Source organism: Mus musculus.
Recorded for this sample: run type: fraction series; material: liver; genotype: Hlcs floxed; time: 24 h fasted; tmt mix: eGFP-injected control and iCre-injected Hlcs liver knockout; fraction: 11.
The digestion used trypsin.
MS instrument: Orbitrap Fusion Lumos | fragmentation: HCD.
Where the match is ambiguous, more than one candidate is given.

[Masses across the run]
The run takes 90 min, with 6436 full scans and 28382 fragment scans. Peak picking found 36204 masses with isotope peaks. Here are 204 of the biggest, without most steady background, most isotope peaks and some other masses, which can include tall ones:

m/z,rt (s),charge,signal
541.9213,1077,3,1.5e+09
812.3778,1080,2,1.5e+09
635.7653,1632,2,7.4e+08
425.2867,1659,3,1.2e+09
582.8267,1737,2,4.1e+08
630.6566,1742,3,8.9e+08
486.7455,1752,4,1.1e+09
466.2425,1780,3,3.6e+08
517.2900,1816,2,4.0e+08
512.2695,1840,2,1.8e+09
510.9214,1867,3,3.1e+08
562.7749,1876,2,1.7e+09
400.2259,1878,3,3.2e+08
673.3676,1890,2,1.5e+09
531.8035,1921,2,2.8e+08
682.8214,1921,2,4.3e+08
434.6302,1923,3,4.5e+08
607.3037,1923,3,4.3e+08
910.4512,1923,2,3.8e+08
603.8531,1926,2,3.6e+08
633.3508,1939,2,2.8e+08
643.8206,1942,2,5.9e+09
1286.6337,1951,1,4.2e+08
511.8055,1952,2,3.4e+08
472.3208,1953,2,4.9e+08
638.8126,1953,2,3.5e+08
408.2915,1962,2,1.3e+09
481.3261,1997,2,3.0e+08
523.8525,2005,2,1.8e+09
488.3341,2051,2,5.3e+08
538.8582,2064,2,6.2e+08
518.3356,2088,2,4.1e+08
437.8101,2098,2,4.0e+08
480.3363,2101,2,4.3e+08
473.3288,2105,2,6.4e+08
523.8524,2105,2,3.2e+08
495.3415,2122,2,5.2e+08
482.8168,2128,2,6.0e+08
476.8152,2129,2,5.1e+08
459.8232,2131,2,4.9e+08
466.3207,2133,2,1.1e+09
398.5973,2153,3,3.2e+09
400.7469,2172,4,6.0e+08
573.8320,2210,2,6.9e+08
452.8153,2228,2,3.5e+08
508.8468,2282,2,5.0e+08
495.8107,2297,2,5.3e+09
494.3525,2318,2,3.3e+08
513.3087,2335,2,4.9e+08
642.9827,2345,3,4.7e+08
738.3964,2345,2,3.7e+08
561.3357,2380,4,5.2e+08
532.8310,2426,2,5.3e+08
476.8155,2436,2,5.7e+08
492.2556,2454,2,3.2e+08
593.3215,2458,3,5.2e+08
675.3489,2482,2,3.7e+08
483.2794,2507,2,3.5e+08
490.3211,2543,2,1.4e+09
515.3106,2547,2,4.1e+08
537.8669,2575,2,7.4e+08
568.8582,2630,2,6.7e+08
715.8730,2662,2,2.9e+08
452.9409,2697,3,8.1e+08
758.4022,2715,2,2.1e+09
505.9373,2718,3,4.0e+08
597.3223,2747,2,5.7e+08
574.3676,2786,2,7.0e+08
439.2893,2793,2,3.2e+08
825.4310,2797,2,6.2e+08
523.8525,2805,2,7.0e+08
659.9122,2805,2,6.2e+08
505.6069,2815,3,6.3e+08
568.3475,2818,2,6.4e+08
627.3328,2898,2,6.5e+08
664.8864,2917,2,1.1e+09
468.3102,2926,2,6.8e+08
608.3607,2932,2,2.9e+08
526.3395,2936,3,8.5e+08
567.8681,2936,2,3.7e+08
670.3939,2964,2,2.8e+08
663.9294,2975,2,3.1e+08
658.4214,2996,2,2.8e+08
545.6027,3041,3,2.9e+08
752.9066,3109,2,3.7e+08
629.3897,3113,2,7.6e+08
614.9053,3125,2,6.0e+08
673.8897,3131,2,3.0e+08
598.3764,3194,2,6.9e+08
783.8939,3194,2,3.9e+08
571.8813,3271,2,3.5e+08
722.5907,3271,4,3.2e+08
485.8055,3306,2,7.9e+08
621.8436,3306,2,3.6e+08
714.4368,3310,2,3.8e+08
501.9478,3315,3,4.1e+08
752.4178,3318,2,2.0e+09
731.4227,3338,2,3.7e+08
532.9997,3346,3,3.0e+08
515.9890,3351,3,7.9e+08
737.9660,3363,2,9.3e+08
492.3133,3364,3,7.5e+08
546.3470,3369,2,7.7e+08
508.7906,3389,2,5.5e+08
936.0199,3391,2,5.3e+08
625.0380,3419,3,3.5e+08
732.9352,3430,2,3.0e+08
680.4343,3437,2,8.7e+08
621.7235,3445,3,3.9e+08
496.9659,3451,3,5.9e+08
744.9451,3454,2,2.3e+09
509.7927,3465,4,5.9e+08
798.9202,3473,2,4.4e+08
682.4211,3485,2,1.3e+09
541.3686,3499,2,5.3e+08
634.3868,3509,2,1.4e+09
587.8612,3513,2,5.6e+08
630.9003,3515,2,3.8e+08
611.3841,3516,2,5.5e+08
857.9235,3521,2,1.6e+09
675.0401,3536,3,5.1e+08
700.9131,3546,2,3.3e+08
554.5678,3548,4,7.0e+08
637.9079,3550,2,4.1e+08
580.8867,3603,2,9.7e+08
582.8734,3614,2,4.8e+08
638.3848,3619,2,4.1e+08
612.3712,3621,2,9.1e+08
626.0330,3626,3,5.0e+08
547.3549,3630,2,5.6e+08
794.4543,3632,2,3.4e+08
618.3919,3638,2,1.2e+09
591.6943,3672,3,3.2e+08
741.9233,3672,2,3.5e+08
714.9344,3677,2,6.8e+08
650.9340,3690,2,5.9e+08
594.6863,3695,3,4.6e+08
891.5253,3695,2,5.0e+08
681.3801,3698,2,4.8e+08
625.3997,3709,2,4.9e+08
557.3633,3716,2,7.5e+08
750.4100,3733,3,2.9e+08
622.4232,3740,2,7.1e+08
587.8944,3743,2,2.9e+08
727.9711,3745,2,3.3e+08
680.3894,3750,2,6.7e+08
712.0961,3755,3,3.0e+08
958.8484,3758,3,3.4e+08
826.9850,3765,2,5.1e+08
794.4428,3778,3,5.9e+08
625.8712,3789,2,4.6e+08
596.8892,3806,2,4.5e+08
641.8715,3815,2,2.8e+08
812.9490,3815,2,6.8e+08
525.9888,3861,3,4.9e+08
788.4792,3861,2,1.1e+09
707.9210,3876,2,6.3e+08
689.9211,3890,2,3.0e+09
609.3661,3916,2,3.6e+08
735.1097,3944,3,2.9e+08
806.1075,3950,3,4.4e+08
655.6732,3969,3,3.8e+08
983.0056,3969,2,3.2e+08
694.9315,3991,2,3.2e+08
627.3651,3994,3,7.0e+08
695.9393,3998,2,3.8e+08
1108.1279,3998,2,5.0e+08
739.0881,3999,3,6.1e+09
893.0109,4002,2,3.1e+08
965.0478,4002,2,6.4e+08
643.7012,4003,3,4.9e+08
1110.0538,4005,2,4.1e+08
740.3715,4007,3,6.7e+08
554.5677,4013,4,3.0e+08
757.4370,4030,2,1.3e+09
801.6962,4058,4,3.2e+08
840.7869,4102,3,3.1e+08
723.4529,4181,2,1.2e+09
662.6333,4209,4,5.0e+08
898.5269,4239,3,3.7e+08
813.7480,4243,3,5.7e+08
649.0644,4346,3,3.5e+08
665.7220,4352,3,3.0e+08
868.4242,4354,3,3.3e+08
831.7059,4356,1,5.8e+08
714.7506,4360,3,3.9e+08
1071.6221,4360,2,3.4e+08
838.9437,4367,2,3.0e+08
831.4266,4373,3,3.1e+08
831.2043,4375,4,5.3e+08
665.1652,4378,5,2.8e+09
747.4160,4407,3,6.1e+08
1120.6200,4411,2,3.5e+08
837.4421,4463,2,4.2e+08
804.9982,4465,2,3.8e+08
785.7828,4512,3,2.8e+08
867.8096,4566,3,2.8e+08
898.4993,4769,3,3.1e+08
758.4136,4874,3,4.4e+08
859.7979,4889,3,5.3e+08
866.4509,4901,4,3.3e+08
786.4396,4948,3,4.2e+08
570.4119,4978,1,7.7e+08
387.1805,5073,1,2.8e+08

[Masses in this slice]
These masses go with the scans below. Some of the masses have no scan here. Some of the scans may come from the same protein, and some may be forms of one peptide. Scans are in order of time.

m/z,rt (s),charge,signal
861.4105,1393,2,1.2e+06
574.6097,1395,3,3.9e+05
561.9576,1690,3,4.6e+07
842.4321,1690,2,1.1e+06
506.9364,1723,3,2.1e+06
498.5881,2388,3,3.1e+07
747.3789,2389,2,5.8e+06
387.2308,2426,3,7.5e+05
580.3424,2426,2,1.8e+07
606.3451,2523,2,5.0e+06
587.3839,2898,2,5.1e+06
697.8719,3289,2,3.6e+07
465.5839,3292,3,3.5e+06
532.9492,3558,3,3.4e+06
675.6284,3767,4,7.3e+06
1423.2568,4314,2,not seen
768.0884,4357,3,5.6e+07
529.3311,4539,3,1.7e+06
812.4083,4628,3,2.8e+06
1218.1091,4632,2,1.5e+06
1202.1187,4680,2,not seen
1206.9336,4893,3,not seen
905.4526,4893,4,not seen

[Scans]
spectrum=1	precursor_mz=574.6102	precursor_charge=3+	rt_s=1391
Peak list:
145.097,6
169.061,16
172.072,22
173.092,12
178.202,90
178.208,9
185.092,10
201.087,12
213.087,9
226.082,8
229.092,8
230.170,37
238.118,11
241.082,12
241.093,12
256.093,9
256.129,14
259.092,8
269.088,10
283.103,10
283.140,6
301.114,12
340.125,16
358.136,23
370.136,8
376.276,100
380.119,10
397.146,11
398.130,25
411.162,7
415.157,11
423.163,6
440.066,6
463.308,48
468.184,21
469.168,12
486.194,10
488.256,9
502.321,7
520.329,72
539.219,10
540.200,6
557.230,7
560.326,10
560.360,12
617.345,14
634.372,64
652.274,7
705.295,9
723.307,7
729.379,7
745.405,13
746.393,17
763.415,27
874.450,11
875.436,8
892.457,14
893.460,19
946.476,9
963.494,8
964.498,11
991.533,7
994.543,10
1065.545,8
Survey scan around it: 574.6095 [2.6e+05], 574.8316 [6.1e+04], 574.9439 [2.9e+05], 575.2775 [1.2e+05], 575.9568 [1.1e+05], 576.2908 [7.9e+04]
Sequences that fit: {"[Acetyl]-SGNGGAATTAEENGSK[TMT6plex]": 0.99}
Protein: Porphobilinogen deaminase (Hmbs, P22907)
Ion assignments: 145.097 = internal AT-CO, 169.061 = b2-H2O, 172.072 = internal GN, 173.092 = internal AT, 201.087 = internal AE, 229.092 = internal GNG, 230.170 = whole tag, 241.082 = internal EE-H2O, 259.092 = internal EE, 283.103 = b3-H2O, 301.114 = b3, 340.125 = b4-H2O, 358.136 = b4, 376.276 = y1, 397.146 = b5-H2O, 398.130 = b5-NH3, 415.157 = b5, 463.308 = y2, 468.184 = b6-H2O, 469.168 = b6-NH3, 486.194 = b6, 502.321 = y3-H2O, 520.329 = y3, 539.219 = b7-H2O, 540.200 = b7-NH3, 557.230 = b7, 617.345 = y4-NH3, 634.372 = y4, 745.405 = y5-H2O, 746.393 = y5-NH3, 763.415 = y5, 874.450 = y6-H2O, 875.436 = y6-NH3, 892.457 = y6, 946.476 = y7-NH3, 963.494 = y7

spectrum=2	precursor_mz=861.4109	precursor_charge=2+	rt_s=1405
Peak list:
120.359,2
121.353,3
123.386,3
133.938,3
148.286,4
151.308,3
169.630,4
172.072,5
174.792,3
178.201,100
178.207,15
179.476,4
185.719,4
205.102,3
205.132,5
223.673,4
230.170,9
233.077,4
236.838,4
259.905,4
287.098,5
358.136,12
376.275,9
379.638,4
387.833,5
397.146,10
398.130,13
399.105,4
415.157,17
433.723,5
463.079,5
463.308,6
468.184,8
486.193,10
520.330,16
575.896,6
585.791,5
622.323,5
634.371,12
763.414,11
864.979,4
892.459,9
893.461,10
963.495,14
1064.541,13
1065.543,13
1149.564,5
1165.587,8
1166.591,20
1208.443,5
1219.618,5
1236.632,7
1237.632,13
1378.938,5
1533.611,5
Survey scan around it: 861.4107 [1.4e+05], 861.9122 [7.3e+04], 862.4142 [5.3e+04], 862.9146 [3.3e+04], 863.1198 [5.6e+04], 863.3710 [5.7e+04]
Same neutral mass as scan 1, at another charge and at about the same time. Shared peaks include scan 1's b6, y1, y2, y3, y4, y5, y6 and y7.
Sequences that fit: {"[Acetyl]-SGNGGAATTAEENGSK[TMT6plex]": 0.99}
Protein: Porphobilinogen deaminase (Hmbs, P22907)
Ion assignments: 230.170 = whole tag, 358.136 = b4, 376.275 = y1, 397.146 = b5-H2O, 398.130 = b5-NH3, 415.157 = b5, 463.308 = y2, 468.184 = b6-H2O, 486.193 = b6, 520.330 = y3, 634.371 = y4, 763.414 = y5, 892.459 = y6, 963.495 = y7, 1064.541 = y8, 1065.543 = y8 M+1, 1165.587 = y9, 1236.632 = y10

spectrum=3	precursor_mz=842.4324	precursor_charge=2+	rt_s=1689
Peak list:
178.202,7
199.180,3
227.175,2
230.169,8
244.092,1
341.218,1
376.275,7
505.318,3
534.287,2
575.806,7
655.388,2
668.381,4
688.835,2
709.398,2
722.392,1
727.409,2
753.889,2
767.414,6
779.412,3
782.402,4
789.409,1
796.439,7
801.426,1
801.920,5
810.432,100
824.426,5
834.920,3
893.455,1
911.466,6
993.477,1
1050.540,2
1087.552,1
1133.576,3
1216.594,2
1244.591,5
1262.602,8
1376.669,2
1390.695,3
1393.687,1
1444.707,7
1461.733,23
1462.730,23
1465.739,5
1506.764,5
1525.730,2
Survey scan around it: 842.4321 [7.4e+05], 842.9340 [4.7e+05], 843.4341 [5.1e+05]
Sequences that fit: {"ILNEM[Oxidation]RDQYEK[TMT6plex]": 0.90}
Protein: Keratin, type I cytoskeletal 14 (KRT14, P02533, Homo sapiens) (or a close relative), a common contaminant
Ion assignments: 199.180 = a2, 227.175 = b2, 230.169 = whole tag, 341.218 = b3, 376.275 = y1, 505.318 = y2, 534.287 = y6²⁺, 668.381 = y3, 709.398 = b6-CH4SO, 779.412 = y4-NH3, 796.439 = y4, 810.432 = precursor-CH4SO²⁺, 824.426 = b7-CH4SO, 893.455 = y5-H2O, 911.466 = y5, 1050.540 = y6-NH3, 1244.591 = b10-CH4SO, 1393.687 = y9-CH4SO, 1506.764 = y10-CH4SO

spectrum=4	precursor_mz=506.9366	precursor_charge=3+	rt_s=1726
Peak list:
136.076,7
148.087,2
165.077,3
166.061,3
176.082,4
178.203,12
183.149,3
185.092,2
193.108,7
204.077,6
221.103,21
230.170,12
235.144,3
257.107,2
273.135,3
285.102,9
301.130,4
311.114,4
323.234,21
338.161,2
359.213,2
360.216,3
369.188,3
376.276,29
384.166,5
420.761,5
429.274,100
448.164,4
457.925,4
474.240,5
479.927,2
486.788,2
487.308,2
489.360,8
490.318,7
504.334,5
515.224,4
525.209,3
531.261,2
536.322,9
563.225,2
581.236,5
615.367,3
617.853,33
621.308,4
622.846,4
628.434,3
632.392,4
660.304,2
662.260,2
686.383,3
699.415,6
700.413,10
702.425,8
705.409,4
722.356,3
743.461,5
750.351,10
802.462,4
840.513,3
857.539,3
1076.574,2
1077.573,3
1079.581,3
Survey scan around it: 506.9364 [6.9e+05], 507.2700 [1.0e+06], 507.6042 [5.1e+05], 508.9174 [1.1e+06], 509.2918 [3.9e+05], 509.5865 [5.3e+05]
Sequences that fit: {"M[Oxidation]HYVDPDRIK[TMT6plex]": 0.99}
Protein: Lactosylceramide alpha-2,3-sialyltransferase (St3gal5, O88829)
Ion assignments: 136.076 = imm. Y, 221.103 = b2-CH4SO, 230.170 = whole tag, 257.107 = a2, 273.135 = internal HY-CO, 285.102 = b2, 301.130 = internal HY, 323.234 = y3²⁺, 369.188 = internal PDR, 376.276 = y1, 384.166 = b3-CH4SO, 420.761 = y5-NH3²⁺, 429.274 = y5²⁺, 448.164 = b3, 457.925 = y9³⁺, 486.788 = y6²⁺, 489.360 = y2, 515.224 = internal HYVD, 536.322 = y7²⁺, 617.853 = y8²⁺, 628.434 = y3-NH3, 662.260 = b5, 686.383 = y9²⁺, 743.461 = y4-NH3, 840.513 = y5-NH3, 857.539 = y5

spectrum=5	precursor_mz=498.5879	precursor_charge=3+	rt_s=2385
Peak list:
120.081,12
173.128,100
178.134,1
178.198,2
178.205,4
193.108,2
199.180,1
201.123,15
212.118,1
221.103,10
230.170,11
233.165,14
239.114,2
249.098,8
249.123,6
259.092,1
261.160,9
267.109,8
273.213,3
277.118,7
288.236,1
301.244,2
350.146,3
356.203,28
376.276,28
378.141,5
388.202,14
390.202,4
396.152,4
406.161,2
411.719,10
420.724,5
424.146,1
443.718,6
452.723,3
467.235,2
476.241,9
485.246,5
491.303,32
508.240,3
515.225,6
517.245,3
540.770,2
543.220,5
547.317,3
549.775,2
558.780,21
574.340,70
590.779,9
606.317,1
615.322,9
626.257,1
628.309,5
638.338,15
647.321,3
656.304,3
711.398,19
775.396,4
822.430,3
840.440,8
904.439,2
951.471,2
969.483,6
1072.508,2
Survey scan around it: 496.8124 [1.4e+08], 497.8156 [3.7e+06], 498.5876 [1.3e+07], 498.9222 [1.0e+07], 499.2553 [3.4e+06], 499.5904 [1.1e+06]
Sequences that fit: {"[TMT6plex]-C[Carbamidomethyl]AGPGEMADK[TMT6plex]": 0.90}
Protein: Slit homolog 2 protein (Slit2, Q9R1B9)
Ion assignments: 230.170 = whole tag, 376.276 = y1, 390.202 = b1, 411.719 = y5²⁺, 491.303 = y2, 615.322 = b4, 822.430 = y5

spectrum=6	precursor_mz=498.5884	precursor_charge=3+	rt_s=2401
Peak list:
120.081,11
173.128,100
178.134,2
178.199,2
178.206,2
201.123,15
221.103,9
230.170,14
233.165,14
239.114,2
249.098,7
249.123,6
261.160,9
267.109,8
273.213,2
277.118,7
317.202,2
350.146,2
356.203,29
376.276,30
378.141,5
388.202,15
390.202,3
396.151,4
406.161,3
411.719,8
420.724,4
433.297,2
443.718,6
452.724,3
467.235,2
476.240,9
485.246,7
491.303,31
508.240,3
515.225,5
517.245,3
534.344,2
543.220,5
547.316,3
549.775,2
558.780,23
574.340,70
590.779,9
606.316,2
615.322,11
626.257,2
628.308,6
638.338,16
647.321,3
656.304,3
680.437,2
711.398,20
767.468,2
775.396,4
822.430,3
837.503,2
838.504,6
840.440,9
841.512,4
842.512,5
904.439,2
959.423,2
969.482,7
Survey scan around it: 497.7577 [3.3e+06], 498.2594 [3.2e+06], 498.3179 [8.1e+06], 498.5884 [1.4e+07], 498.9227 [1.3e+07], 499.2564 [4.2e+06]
Same precursor as scan 5 and at about the same time. Recurring here: scan 5's b1, b4, y1, y2, y5 and y5²⁺.
Sequences that fit: {"[TMT6plex]-C[Carbamidomethyl]AGPGEMADK[TMT6plex]": 0.90}
Protein: Slit homolog 2 protein (Slit2, Q9R1B9)
Ion assignments: 230.170 = whole tag, 376.276 = y1, 390.202 = b1, 411.719 = y5²⁺, 491.303 = y2, 615.322 = b4, 822.430 = y5

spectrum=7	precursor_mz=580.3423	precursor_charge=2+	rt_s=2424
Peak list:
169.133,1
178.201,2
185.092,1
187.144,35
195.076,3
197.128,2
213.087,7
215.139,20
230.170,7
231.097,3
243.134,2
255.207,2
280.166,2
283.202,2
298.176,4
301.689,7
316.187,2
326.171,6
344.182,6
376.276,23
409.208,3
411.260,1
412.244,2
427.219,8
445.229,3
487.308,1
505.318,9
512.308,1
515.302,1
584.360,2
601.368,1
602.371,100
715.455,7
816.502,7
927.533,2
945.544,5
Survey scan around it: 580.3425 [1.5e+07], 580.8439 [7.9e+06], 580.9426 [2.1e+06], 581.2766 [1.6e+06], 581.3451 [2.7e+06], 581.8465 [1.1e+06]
Sequences that fit: {"TLETLPEK[TMT6plex]": 0.99}
Protein: Porphobilinogen deaminase (Hmbs, P22907)
Ion assignments: 187.144 = a2, 197.128 = b2-H2O, 213.087 = internal ET-H2O, 215.139 = b2, 230.170 = whole tag, 231.097 = internal ET, 243.134 = internal LE, 316.187 = a3, 326.171 = b3-H2O, 344.182 = b3, 376.276 = y1, 427.219 = b4-H2O, 445.229 = b4, 487.308 = y2-H2O, 505.318 = y2, 584.360 = y3-H2O, 602.371 = y3, 715.455 = y4, 816.502 = y5, 927.533 = y6-H2O, 945.544 = y6

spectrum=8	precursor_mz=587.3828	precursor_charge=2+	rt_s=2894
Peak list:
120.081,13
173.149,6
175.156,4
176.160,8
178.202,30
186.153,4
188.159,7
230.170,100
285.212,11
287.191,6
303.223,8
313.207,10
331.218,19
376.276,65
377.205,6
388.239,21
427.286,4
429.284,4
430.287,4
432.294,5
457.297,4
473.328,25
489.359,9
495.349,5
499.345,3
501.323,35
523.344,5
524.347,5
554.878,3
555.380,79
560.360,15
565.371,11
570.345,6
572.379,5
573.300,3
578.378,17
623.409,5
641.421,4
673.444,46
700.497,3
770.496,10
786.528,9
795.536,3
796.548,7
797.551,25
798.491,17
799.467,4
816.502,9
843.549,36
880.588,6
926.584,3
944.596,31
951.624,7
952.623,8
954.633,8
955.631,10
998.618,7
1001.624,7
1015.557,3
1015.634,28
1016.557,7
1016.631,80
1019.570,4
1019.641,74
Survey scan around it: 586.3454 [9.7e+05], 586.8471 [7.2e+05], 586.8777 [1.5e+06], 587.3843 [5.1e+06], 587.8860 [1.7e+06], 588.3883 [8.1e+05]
Sequences that fit: {"[TMT6plex]-TGLSPIK[TMT6plex]": 0.50, "[TMT6plex]-TGLSPLK[TMT6plex]": 0.20}
Leucine and isoleucine cannot be told apart here.
Protein: Prostaglandin reductase-3 (Ptgr3, Q8BGC4) (or a close relative), if the peptide is right
Ion assignments, assuming the first: 230.170 = whole tag, 303.223 = a1, 331.218 = b1, 376.276 = y1, 388.239 = b2, 473.328 = a3, 489.359 = y2, 501.323 = b3, 570.345 = b4-H2O, 578.378 = precursor-H2O²⁺, 673.444 = y4, 770.496 = a6, 786.528 = y5, 798.491 = b6, 843.549 = y6

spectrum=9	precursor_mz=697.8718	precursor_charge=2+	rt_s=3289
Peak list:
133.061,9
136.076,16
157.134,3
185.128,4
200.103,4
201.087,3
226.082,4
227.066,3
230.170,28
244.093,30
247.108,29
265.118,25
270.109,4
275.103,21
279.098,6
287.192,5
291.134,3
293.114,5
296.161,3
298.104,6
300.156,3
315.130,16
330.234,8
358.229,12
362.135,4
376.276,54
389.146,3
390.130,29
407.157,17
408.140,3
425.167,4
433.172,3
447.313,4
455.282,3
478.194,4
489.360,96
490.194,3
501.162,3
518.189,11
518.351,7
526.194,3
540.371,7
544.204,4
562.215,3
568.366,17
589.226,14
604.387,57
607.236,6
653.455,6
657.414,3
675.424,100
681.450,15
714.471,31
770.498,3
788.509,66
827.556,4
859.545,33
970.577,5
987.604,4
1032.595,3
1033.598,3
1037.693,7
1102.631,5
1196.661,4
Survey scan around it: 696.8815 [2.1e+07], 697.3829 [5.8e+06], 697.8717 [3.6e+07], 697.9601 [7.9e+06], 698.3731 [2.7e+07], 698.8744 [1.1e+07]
Sequences that fit: {"EYDQALADLK[TMT6plex]": 0.99}
Protein: Peptidyl-prolyl cis-trans isomerase D (Ppid, Q9CR16)
Ion assignments: 136.076 = imm. Y, 157.134 = internal AL-CO, 185.128 = internal AL, 200.103 = internal QA, 230.170 = whole tag, 244.093 = internal DQ, 265.118 = a2, 275.103 = b2-H2O, 279.098 = internal YD, 293.114 = b2, 300.156 = internal LAD, 315.130 = internal DQA, 376.276 = y1, 390.130 = b3-H2O, 407.157 = internal YDQ, 408.140 = b3, 478.194 = internal YDQA, 489.360 = y2, 518.189 = b4-H2O, 589.226 = b5-H2O, 604.387 = y3, 607.236 = b5, 657.414 = y4-H2O, 675.424 = y4, 770.498 = y5-H2O, 788.509 = y5, 859.545 = y6, 970.577 = y7-NH3, 987.604 = y7, 1102.631 = y8

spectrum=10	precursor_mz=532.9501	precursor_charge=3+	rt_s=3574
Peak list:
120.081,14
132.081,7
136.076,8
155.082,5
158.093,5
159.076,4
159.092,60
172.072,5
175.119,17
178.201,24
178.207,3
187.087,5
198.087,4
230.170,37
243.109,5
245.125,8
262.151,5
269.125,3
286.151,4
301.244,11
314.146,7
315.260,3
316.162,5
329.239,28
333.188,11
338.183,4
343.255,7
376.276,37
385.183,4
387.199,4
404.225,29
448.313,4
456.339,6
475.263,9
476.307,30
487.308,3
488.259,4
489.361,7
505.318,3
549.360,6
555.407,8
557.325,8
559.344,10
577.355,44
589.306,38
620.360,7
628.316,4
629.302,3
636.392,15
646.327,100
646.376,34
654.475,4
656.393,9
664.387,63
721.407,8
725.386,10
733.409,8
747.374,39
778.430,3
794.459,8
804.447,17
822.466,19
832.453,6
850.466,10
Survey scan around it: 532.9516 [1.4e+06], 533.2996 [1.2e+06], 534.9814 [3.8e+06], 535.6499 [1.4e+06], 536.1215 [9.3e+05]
Sequences that fit: {"[TMT6plex]-VFTSWTGGGAAASR": 0.99}
Protein: Protease 1 (P15636, Achromobacter lyticus), a common contaminant
Ion assignments: 120.081 = imm. F, 158.093 = y1-NH3, 159.076 = internal TG, 159.092 = imm. W, 172.072 = internal GGG, 175.119 = y1, 230.170 = whole tag, 243.109 = internal GGGA, 245.125 = y2-NH3, 262.151 = y2, 286.151 = y7-H2O²⁺, 301.244 = a1, 316.162 = y3-NH3, 329.239 = b1, 333.188 = y3, 387.199 = y4-NH3, 404.225 = y4, 448.313 = a2, 475.263 = y5, 476.307 = b2, 549.360 = a3, 559.344 = b3-H2O, 577.355 = b3, 589.306 = y7, 628.316 = y8-H2O, 629.302 = y8-NH3, 636.392 = a4, 646.327 = y8, 646.376 = b4-H2O, 664.387 = b4, 747.374 = y9, 822.466 = a5, 832.453 = b5-H2O, 850.466 = b5

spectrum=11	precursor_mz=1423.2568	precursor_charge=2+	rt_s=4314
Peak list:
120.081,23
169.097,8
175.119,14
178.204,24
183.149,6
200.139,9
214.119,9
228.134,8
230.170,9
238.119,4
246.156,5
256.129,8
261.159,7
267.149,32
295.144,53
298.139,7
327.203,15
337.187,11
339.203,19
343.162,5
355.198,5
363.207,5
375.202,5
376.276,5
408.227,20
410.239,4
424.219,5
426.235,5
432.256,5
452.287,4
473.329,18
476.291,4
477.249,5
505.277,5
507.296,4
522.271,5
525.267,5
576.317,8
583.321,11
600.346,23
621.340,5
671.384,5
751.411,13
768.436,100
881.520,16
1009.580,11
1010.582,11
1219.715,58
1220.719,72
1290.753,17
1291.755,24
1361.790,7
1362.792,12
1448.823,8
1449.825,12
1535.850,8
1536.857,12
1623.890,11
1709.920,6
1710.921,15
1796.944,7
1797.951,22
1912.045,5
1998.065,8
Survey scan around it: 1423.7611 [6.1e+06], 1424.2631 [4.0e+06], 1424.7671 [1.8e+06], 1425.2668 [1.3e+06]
Sequences that fit: {"FFIVNIDSLSSSSSAAPIQIPAPASVAR": 0.99}
Protein: Dipeptidyl peptidase 4 (Dpp4, P28843)
Ion assignments: 120.081 = imm. F, 169.097 = internal AP, 175.119 = y1, 200.139 = internal NI-CO, 214.119 = internal VN, 228.134 = internal NI, 238.119 = internal PAS-H2O, 246.156 = y2, 256.129 = internal PAS, 261.159 = internal FI, 267.149 = a2, 295.144 = b2, 327.203 = internal IVN, 337.187 = internal PAPA, 339.203 = internal PIQ, 343.162 = internal NID, 355.198 = internal PASV, 408.227 = b3, 410.239 = internal APIQ, 424.219 = internal PAPAS, 426.235 = internal PASVA, 432.256 = y4, 452.287 = internal PIQI, 507.296 = b4, 583.321 = y6-NH3, 600.346 = y6, 621.340 = b5, 671.384 = y7, 751.411 = y8-NH3, 768.436 = y8, 881.520 = y9, 1009.580 = y10, 1010.582 = y10 M+1, 1219.715 = y12, 1220.719 = y12 M+1, 1290.753 = y13, 1291.755 = y13 M+1, 1361.790 = y14, 1448.823 = y15, 1449.825 = y15 M+1, 1535.850 = y16, 1536.857 = y16 M+1, 1709.920 = y18, 1796.944 = y19

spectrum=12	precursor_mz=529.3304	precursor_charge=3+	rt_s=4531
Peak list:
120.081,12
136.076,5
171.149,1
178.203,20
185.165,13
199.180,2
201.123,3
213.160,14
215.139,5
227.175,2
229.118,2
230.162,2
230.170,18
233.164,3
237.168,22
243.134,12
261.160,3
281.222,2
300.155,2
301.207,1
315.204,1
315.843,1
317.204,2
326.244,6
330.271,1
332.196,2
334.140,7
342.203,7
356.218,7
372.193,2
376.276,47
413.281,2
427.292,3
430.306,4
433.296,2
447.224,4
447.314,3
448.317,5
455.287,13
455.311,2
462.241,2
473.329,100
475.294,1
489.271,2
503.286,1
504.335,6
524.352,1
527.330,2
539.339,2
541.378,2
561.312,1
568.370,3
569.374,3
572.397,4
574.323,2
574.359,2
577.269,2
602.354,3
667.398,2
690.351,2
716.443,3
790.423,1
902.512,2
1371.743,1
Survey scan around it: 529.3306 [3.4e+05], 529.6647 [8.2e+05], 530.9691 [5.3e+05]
Sequences that fit: {"IVLELFADIVPK[TMT6plex]": 0.99}
Protein: Peptidyl-prolyl cis-trans isomerase D (Ppid, Q9CR16)
Ion assignments: 120.081 = imm. F, 185.165 = a2, 201.123 = internal DI-CO, 213.160 = b2, 215.139 = internal LE-CO, 229.118 = internal DI, 230.170 = whole tag, 233.164 = internal LF-CO, 237.168 = y2²⁺, 243.134 = internal LE, 261.160 = internal LF, 300.155 = internal ADI, 326.244 = b3, 332.196 = internal LFA, 334.140 = internal FAD, 342.203 = internal VLE, 356.218 = internal LEL, 376.276 = y1, 427.292 = a4, 447.224 = internal LFAD, 455.287 = b4, 473.329 = y2, 503.286 = internal LELF, 568.370 = b5, 572.397 = y3

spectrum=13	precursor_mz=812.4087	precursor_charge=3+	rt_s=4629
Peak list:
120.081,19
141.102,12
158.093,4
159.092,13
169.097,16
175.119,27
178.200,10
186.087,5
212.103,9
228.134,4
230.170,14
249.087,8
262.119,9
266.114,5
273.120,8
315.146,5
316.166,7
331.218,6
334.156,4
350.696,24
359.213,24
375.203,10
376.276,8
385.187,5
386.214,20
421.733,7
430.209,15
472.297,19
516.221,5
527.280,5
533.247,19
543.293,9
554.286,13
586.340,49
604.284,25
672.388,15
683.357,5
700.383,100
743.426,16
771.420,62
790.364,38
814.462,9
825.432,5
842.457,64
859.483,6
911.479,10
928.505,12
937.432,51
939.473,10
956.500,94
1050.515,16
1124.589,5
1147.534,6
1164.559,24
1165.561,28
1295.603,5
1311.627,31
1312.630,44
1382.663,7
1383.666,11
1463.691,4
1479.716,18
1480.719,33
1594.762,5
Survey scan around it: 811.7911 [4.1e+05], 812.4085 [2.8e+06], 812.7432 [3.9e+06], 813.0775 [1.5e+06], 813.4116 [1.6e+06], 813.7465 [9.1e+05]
Sequences that fit: {"[TMT6plex]-ELNNAANPAFNLFWAGWDR": 0.99}
Protein: Protease 1 (P15636, Achromobacter lyticus), a common contaminant
Ion assignments: 120.081 = imm. F, 141.102 = internal PA-CO, 158.093 = y1-NH3, 159.092 = imm. W, 169.097 = internal PA, 175.119 = y1, 186.087 = internal NA, 212.103 = internal NP, 228.134 = internal LN, 230.170 = whole tag, 262.119 = internal FN, 273.120 = y2-NH3, 315.146 = internal WAG, 316.166 = internal PAF, 331.218 = a1, 334.156 = internal FW, 359.213 = b1, 375.203 = internal FNL, 430.209 = internal NPAF, 472.297 = b2, 516.221 = y4-NH3, 533.247 = y4, 543.293 = internal PAFNL, 586.340 = b3, 604.284 = y5, 672.388 = a4, 683.357 = b4-NH3, 700.383 = b4, 743.426 = a5, 771.420 = b5, 790.364 = y6, 814.462 = a6, 825.432 = b6-NH3, 842.457 = b6, 928.505 = a7, 937.432 = y7, 939.473 = b7-NH3, 956.500 = b7, 1050.515 = y8, 1124.589 = b9, 1147.534 = y9-NH3, 1164.559 = y9, 1165.561 = y9 M+1, 1311.627 = y10, 1312.630 = y10 M+1, 1382.663 = y11, 1383.666 = y11 M+1, 1479.716 = y12

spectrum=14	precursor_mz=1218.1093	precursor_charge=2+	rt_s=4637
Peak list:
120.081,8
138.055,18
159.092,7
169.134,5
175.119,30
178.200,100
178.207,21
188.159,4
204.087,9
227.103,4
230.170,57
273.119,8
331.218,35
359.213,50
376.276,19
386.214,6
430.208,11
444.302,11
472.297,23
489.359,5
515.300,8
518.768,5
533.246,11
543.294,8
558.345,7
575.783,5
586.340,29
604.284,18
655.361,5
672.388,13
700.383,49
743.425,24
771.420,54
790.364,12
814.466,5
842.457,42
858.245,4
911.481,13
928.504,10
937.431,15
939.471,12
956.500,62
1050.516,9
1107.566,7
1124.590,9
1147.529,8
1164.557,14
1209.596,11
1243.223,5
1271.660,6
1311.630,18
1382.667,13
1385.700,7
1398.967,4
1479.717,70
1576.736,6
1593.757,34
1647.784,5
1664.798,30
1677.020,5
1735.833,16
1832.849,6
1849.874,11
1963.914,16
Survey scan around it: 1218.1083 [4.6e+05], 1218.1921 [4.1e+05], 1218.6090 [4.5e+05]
The same neutral mass as scan 13, at another charge and at about the same time. Shared peaks include that scan's y5, y6, y7, y8, y9, y10, y11 and y12.
Sequences that fit: {"[TMT6plex]-ELNNAANPAFNLFWAGWDR": 0.99}
Protein: Protease 1 (P15636, Achromobacter lyticus), a common contaminant
Ion assignments: 120.081 = imm. F, 159.092 = imm. W, 175.119 = y1, 230.170 = whole tag, 273.119 = y2-NH3, 331.218 = a1, 359.213 = b1, 430.208 = internal NPAF, 444.302 = a2, 472.297 = b2, 533.246 = y4, 543.294 = internal PAFNL, 558.345 = a3, 586.340 = b3, 604.284 = y5, 672.388 = a4, 700.383 = b4, 743.425 = a5, 771.420 = b5, 790.364 = y6, 814.466 = a6, 842.457 = b6, 928.504 = a7, 937.431 = y7, 939.471 = b7-NH3, 956.500 = b7, 1050.516 = y8, 1107.566 = b9-NH3, 1124.590 = b9, 1147.529 = y9-NH3, 1164.557 = y9, 1209.596 = precursor-NH3²⁺, 1271.660 = b10, 1311.630 = y10, 1382.667 = y11, 1385.700 = b11, 1479.717 = y12, 1576.736 = y13-NH3, 1593.757 = y13, 1647.784 = y14-NH3, 1664.798 = y14, 1735.833 = y15, 1832.849 = y16-NH3, 1849.874 = y16, 1963.914 = y17

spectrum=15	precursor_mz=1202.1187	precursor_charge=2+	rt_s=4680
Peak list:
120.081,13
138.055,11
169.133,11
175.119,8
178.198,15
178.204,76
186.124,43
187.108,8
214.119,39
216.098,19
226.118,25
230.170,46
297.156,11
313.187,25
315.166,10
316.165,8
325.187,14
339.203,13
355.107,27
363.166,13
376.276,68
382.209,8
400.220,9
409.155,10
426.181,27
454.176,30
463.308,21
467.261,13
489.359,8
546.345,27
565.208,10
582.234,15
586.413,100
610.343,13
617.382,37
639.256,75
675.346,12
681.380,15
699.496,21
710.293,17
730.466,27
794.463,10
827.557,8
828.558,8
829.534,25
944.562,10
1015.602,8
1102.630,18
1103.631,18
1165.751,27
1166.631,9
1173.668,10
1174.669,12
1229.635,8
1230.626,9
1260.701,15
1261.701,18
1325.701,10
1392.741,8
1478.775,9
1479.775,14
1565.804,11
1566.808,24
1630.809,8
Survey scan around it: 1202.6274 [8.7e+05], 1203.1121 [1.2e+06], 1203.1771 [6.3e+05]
Sequences that fit: {"NVVSQFVSSMSASADVLAM[Oxidation]SK[TMT6plex]": 0.90}
Protein: Cytochrome b-c1 complex subunit Rieske, mitochondrial (Uqcrfs1, Q9CR68)
Ion assignments: 120.081 = imm. F, 186.124 = a2, 214.119 = b2, 230.170 = whole tag, 297.156 = internal VSQ-H2O, 313.187 = b3, 315.166 = internal VSQ, 363.166 = internal SQF, 376.276 = y1, 382.209 = b4-H2O, 400.220 = b4, 463.308 = y2, 546.345 = y3-CH4SO, 610.343 = y3, 617.382 = y4-CH4SO, 675.346 = b6, 681.380 = y4, 730.466 = y5-CH4SO, 794.463 = y5, 829.534 = y6-CH4SO, 944.562 = y7-CH4SO, 1015.602 = y8-CH4SO, 1102.630 = y9-CH4SO, 1103.631 = y9-CH4SO M+1, 1166.631 = y9, 1173.668 = y10-CH4SO, 1174.669 = y10-CH4SO M+1, 1260.701 = y11-CH4SO, 1261.701 = y11-CH4SO M+1, 1478.775 = y13-CH4SO, 1479.775 = y13-CH4SO M+1, 1565.804 = y14-CH4SO

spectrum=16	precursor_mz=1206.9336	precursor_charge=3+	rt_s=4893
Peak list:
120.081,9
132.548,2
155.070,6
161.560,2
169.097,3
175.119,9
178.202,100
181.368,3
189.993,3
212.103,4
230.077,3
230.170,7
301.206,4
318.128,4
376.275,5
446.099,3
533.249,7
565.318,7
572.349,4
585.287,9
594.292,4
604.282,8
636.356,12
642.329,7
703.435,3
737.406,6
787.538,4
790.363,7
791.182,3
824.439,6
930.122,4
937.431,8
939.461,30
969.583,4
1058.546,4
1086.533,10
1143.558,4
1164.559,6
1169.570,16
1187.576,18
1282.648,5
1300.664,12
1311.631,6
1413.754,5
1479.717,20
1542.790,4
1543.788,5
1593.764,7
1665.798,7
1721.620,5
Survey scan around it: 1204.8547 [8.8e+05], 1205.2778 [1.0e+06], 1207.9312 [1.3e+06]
Compared with scan 13, the neutral mass is about 1183.57 Da heavier. The peaks in common include scan 13's y1, y4, y5, y6, y7, y9, y10 and y12. Shifted by that mass: scan 13's b1 to 1542.790 (b12 here).
Sequences that fit: {"[TMT6plex]-ATYATSDFTLLELNNAANPAFNLFWAGWDR": 0.99}
Protein: Protease 1 (P15636, Achromobacter lyticus), a common contaminant
Ion assignments: 120.081 = imm. F, 169.097 = internal PA, 175.119 = y1, 212.103 = internal NP, 230.170 = whole tag, 301.206 = b1, 533.249 = y4, 565.318 = b3, 604.282 = y5, 636.356 = b4, 737.406 = b5, 790.363 = y6, 824.439 = b6, 937.431 = y7, 939.461 = b7, 1086.533 = b8, 1164.559 = y9, 1169.570 = b9-H2O, 1187.576 = b9, 1282.648 = b10-H2O, 1300.664 = b10, 1311.631 = y10, 1413.754 = b11, 1479.717 = y12, 1542.790 = b12, 1543.788 = b12 M+1, 1593.764 = y13

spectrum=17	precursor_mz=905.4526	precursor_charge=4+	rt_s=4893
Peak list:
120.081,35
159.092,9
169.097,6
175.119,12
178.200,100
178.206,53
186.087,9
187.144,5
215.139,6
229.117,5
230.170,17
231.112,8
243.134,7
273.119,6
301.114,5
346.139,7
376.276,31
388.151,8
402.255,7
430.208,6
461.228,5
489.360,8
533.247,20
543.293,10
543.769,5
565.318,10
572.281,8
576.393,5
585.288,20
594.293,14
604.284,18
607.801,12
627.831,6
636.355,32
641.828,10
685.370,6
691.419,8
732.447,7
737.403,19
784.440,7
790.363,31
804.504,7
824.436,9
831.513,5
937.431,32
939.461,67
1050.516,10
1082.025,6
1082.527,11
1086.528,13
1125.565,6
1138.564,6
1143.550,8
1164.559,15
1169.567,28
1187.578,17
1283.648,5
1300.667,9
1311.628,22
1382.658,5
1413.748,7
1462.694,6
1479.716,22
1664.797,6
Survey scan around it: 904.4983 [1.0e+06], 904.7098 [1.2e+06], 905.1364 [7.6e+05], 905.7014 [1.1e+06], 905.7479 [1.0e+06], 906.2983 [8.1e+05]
Same neutral mass as scan 16, at another charge and at about the same time. Recurring here: scan 16's y1, y4, y5, y6, y7, y9, y10 and y12.
Sequences that fit: {"[TMT6plex]-ATYATSDFTLLELNNAANPAFNLFWAGWDR": 0.99}
Protein: Protease 1 (P15636, Achromobacter lyticus), a common contaminant
Ion assignments: 120.081 = imm. F, 159.092 = imm. W, 169.097 = internal PA, 175.119 = y1, 186.087 = internal NA, 187.144 = internal TL-CO, 215.139 = internal TL, 230.170 = whole tag, 243.134 = internal LE, 273.119 = y2-NH3, 402.255 = b2, 430.208 = internal NPAF, 533.247 = y4, 543.293 = internal PAFNL, 565.318 = b3, 604.284 = y5, 636.355 = b4, 737.403 = b5, 790.363 = y6, 824.436 = b6, 937.431 = y7, 939.461 = b7, 1050.516 = y8, 1086.528 = b8, 1164.559 = y9, 1169.567 = b9-H2O, 1187.578 = b9, 1300.667 = b10, 1311.628 = y10, 1382.658 = y11, 1413.748 = b11, 1462.694 = y12-NH3, 1479.716 = y12, 1664.797 = y14

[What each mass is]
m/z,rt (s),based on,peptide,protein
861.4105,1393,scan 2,[Acetyl]-SGNGGAATTAEENGSK[TMT6plex],Hmbs
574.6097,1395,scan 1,[Acetyl]-SGNGGAATTAEENGSK[TMT6plex],Hmbs
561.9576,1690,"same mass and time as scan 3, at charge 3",ILNEM[Oxidation]RDQYEK[TMT6plex],"KRT14 of Homo sapiens (or a close relative), a contaminant"
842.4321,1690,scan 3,ILNEM[Oxidation]RDQYEK[TMT6plex],"KRT14 of Homo sapiens (or a close relative), a contaminant"
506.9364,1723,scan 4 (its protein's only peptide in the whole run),M[Oxidation]HYVDPDRIK[TMT6plex],St3gal5 (rests on one peptide)
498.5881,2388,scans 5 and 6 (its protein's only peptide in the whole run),[TMT6plex]-C[Carbamidomethyl]AGPGEMADK[TMT6plex],Slit2 (rests on one peptide)
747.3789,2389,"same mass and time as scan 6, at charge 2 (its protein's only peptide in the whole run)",[TMT6plex]-C[Carbamidomethyl]AGPGEMADK[TMT6plex],Slit2 (rests on one peptide)
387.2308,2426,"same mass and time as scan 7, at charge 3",TLETLPEK[TMT6plex],Hmbs
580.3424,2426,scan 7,TLETLPEK[TMT6plex],Hmbs
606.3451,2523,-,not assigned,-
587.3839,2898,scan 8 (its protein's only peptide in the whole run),[TMT6plex]-TGLSPIK[TMT6plex] (uncertain),"Ptgr3 (or a close relative), if the peptide is right (rests on one peptide)"
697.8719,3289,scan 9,EYDQALADLK[TMT6plex],Ppid
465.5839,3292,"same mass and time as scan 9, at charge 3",EYDQALADLK[TMT6plex],Ppid
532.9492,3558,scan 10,[TMT6plex]-VFTSWTGGGAAASR,"Protease 1 (P15636) of Achromobacter lyticus, a contaminant"
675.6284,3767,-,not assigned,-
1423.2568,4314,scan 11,FFIVNIDSLSSSSSAAPIQIPAPASVAR,Dpp4
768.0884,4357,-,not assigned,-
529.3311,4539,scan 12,IVLELFADIVPK[TMT6plex],Ppid
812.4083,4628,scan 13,[TMT6plex]-ELNNAANPAFNLFWAGWDR,"Protease 1 (P15636) of Achromobacter lyticus, a contaminant"
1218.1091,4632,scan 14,[TMT6plex]-ELNNAANPAFNLFWAGWDR,"Protease 1 (P15636) of Achromobacter lyticus, a contaminant"
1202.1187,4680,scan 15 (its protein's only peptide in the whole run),NVVSQFVSSMSASADVLAM[Oxidation]SK[TMT6plex],Uqcrfs1 (rests on one peptide)
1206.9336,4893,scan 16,[TMT6plex]-ATYATSDFTLLELNNAANPAFNLFWAGWDR,"Protease 1 (P15636) of Achromobacter lyticus, a contaminant"
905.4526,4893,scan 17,[TMT6plex]-ATYATSDFTLLELNNAANPAFNLFWAGWDR,"Protease 1 (P15636) of Achromobacter lyticus, a contaminant"

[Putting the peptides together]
- Scans 1, 2 and 7: 2 peptides of Porphobilinogen deaminase (Hmbs, P22907). These scans cover residues 2-17 and 133-140 of its 361 residues.
- Scans 9 and 12: 2 peptides of Peptidyl-prolyl cis-trans isomerase D (Ppid, Q9CR16). These scans cover residues 32-43 and 322-331 of its 370 residues.
- Scans 10, 13, 14, 16 and 17: 3 peptides of Protease 1 (P15636, Achromobacter lyticus), a common contaminant. These scans cover residues 312-341 and 435-448 of its 653 residues.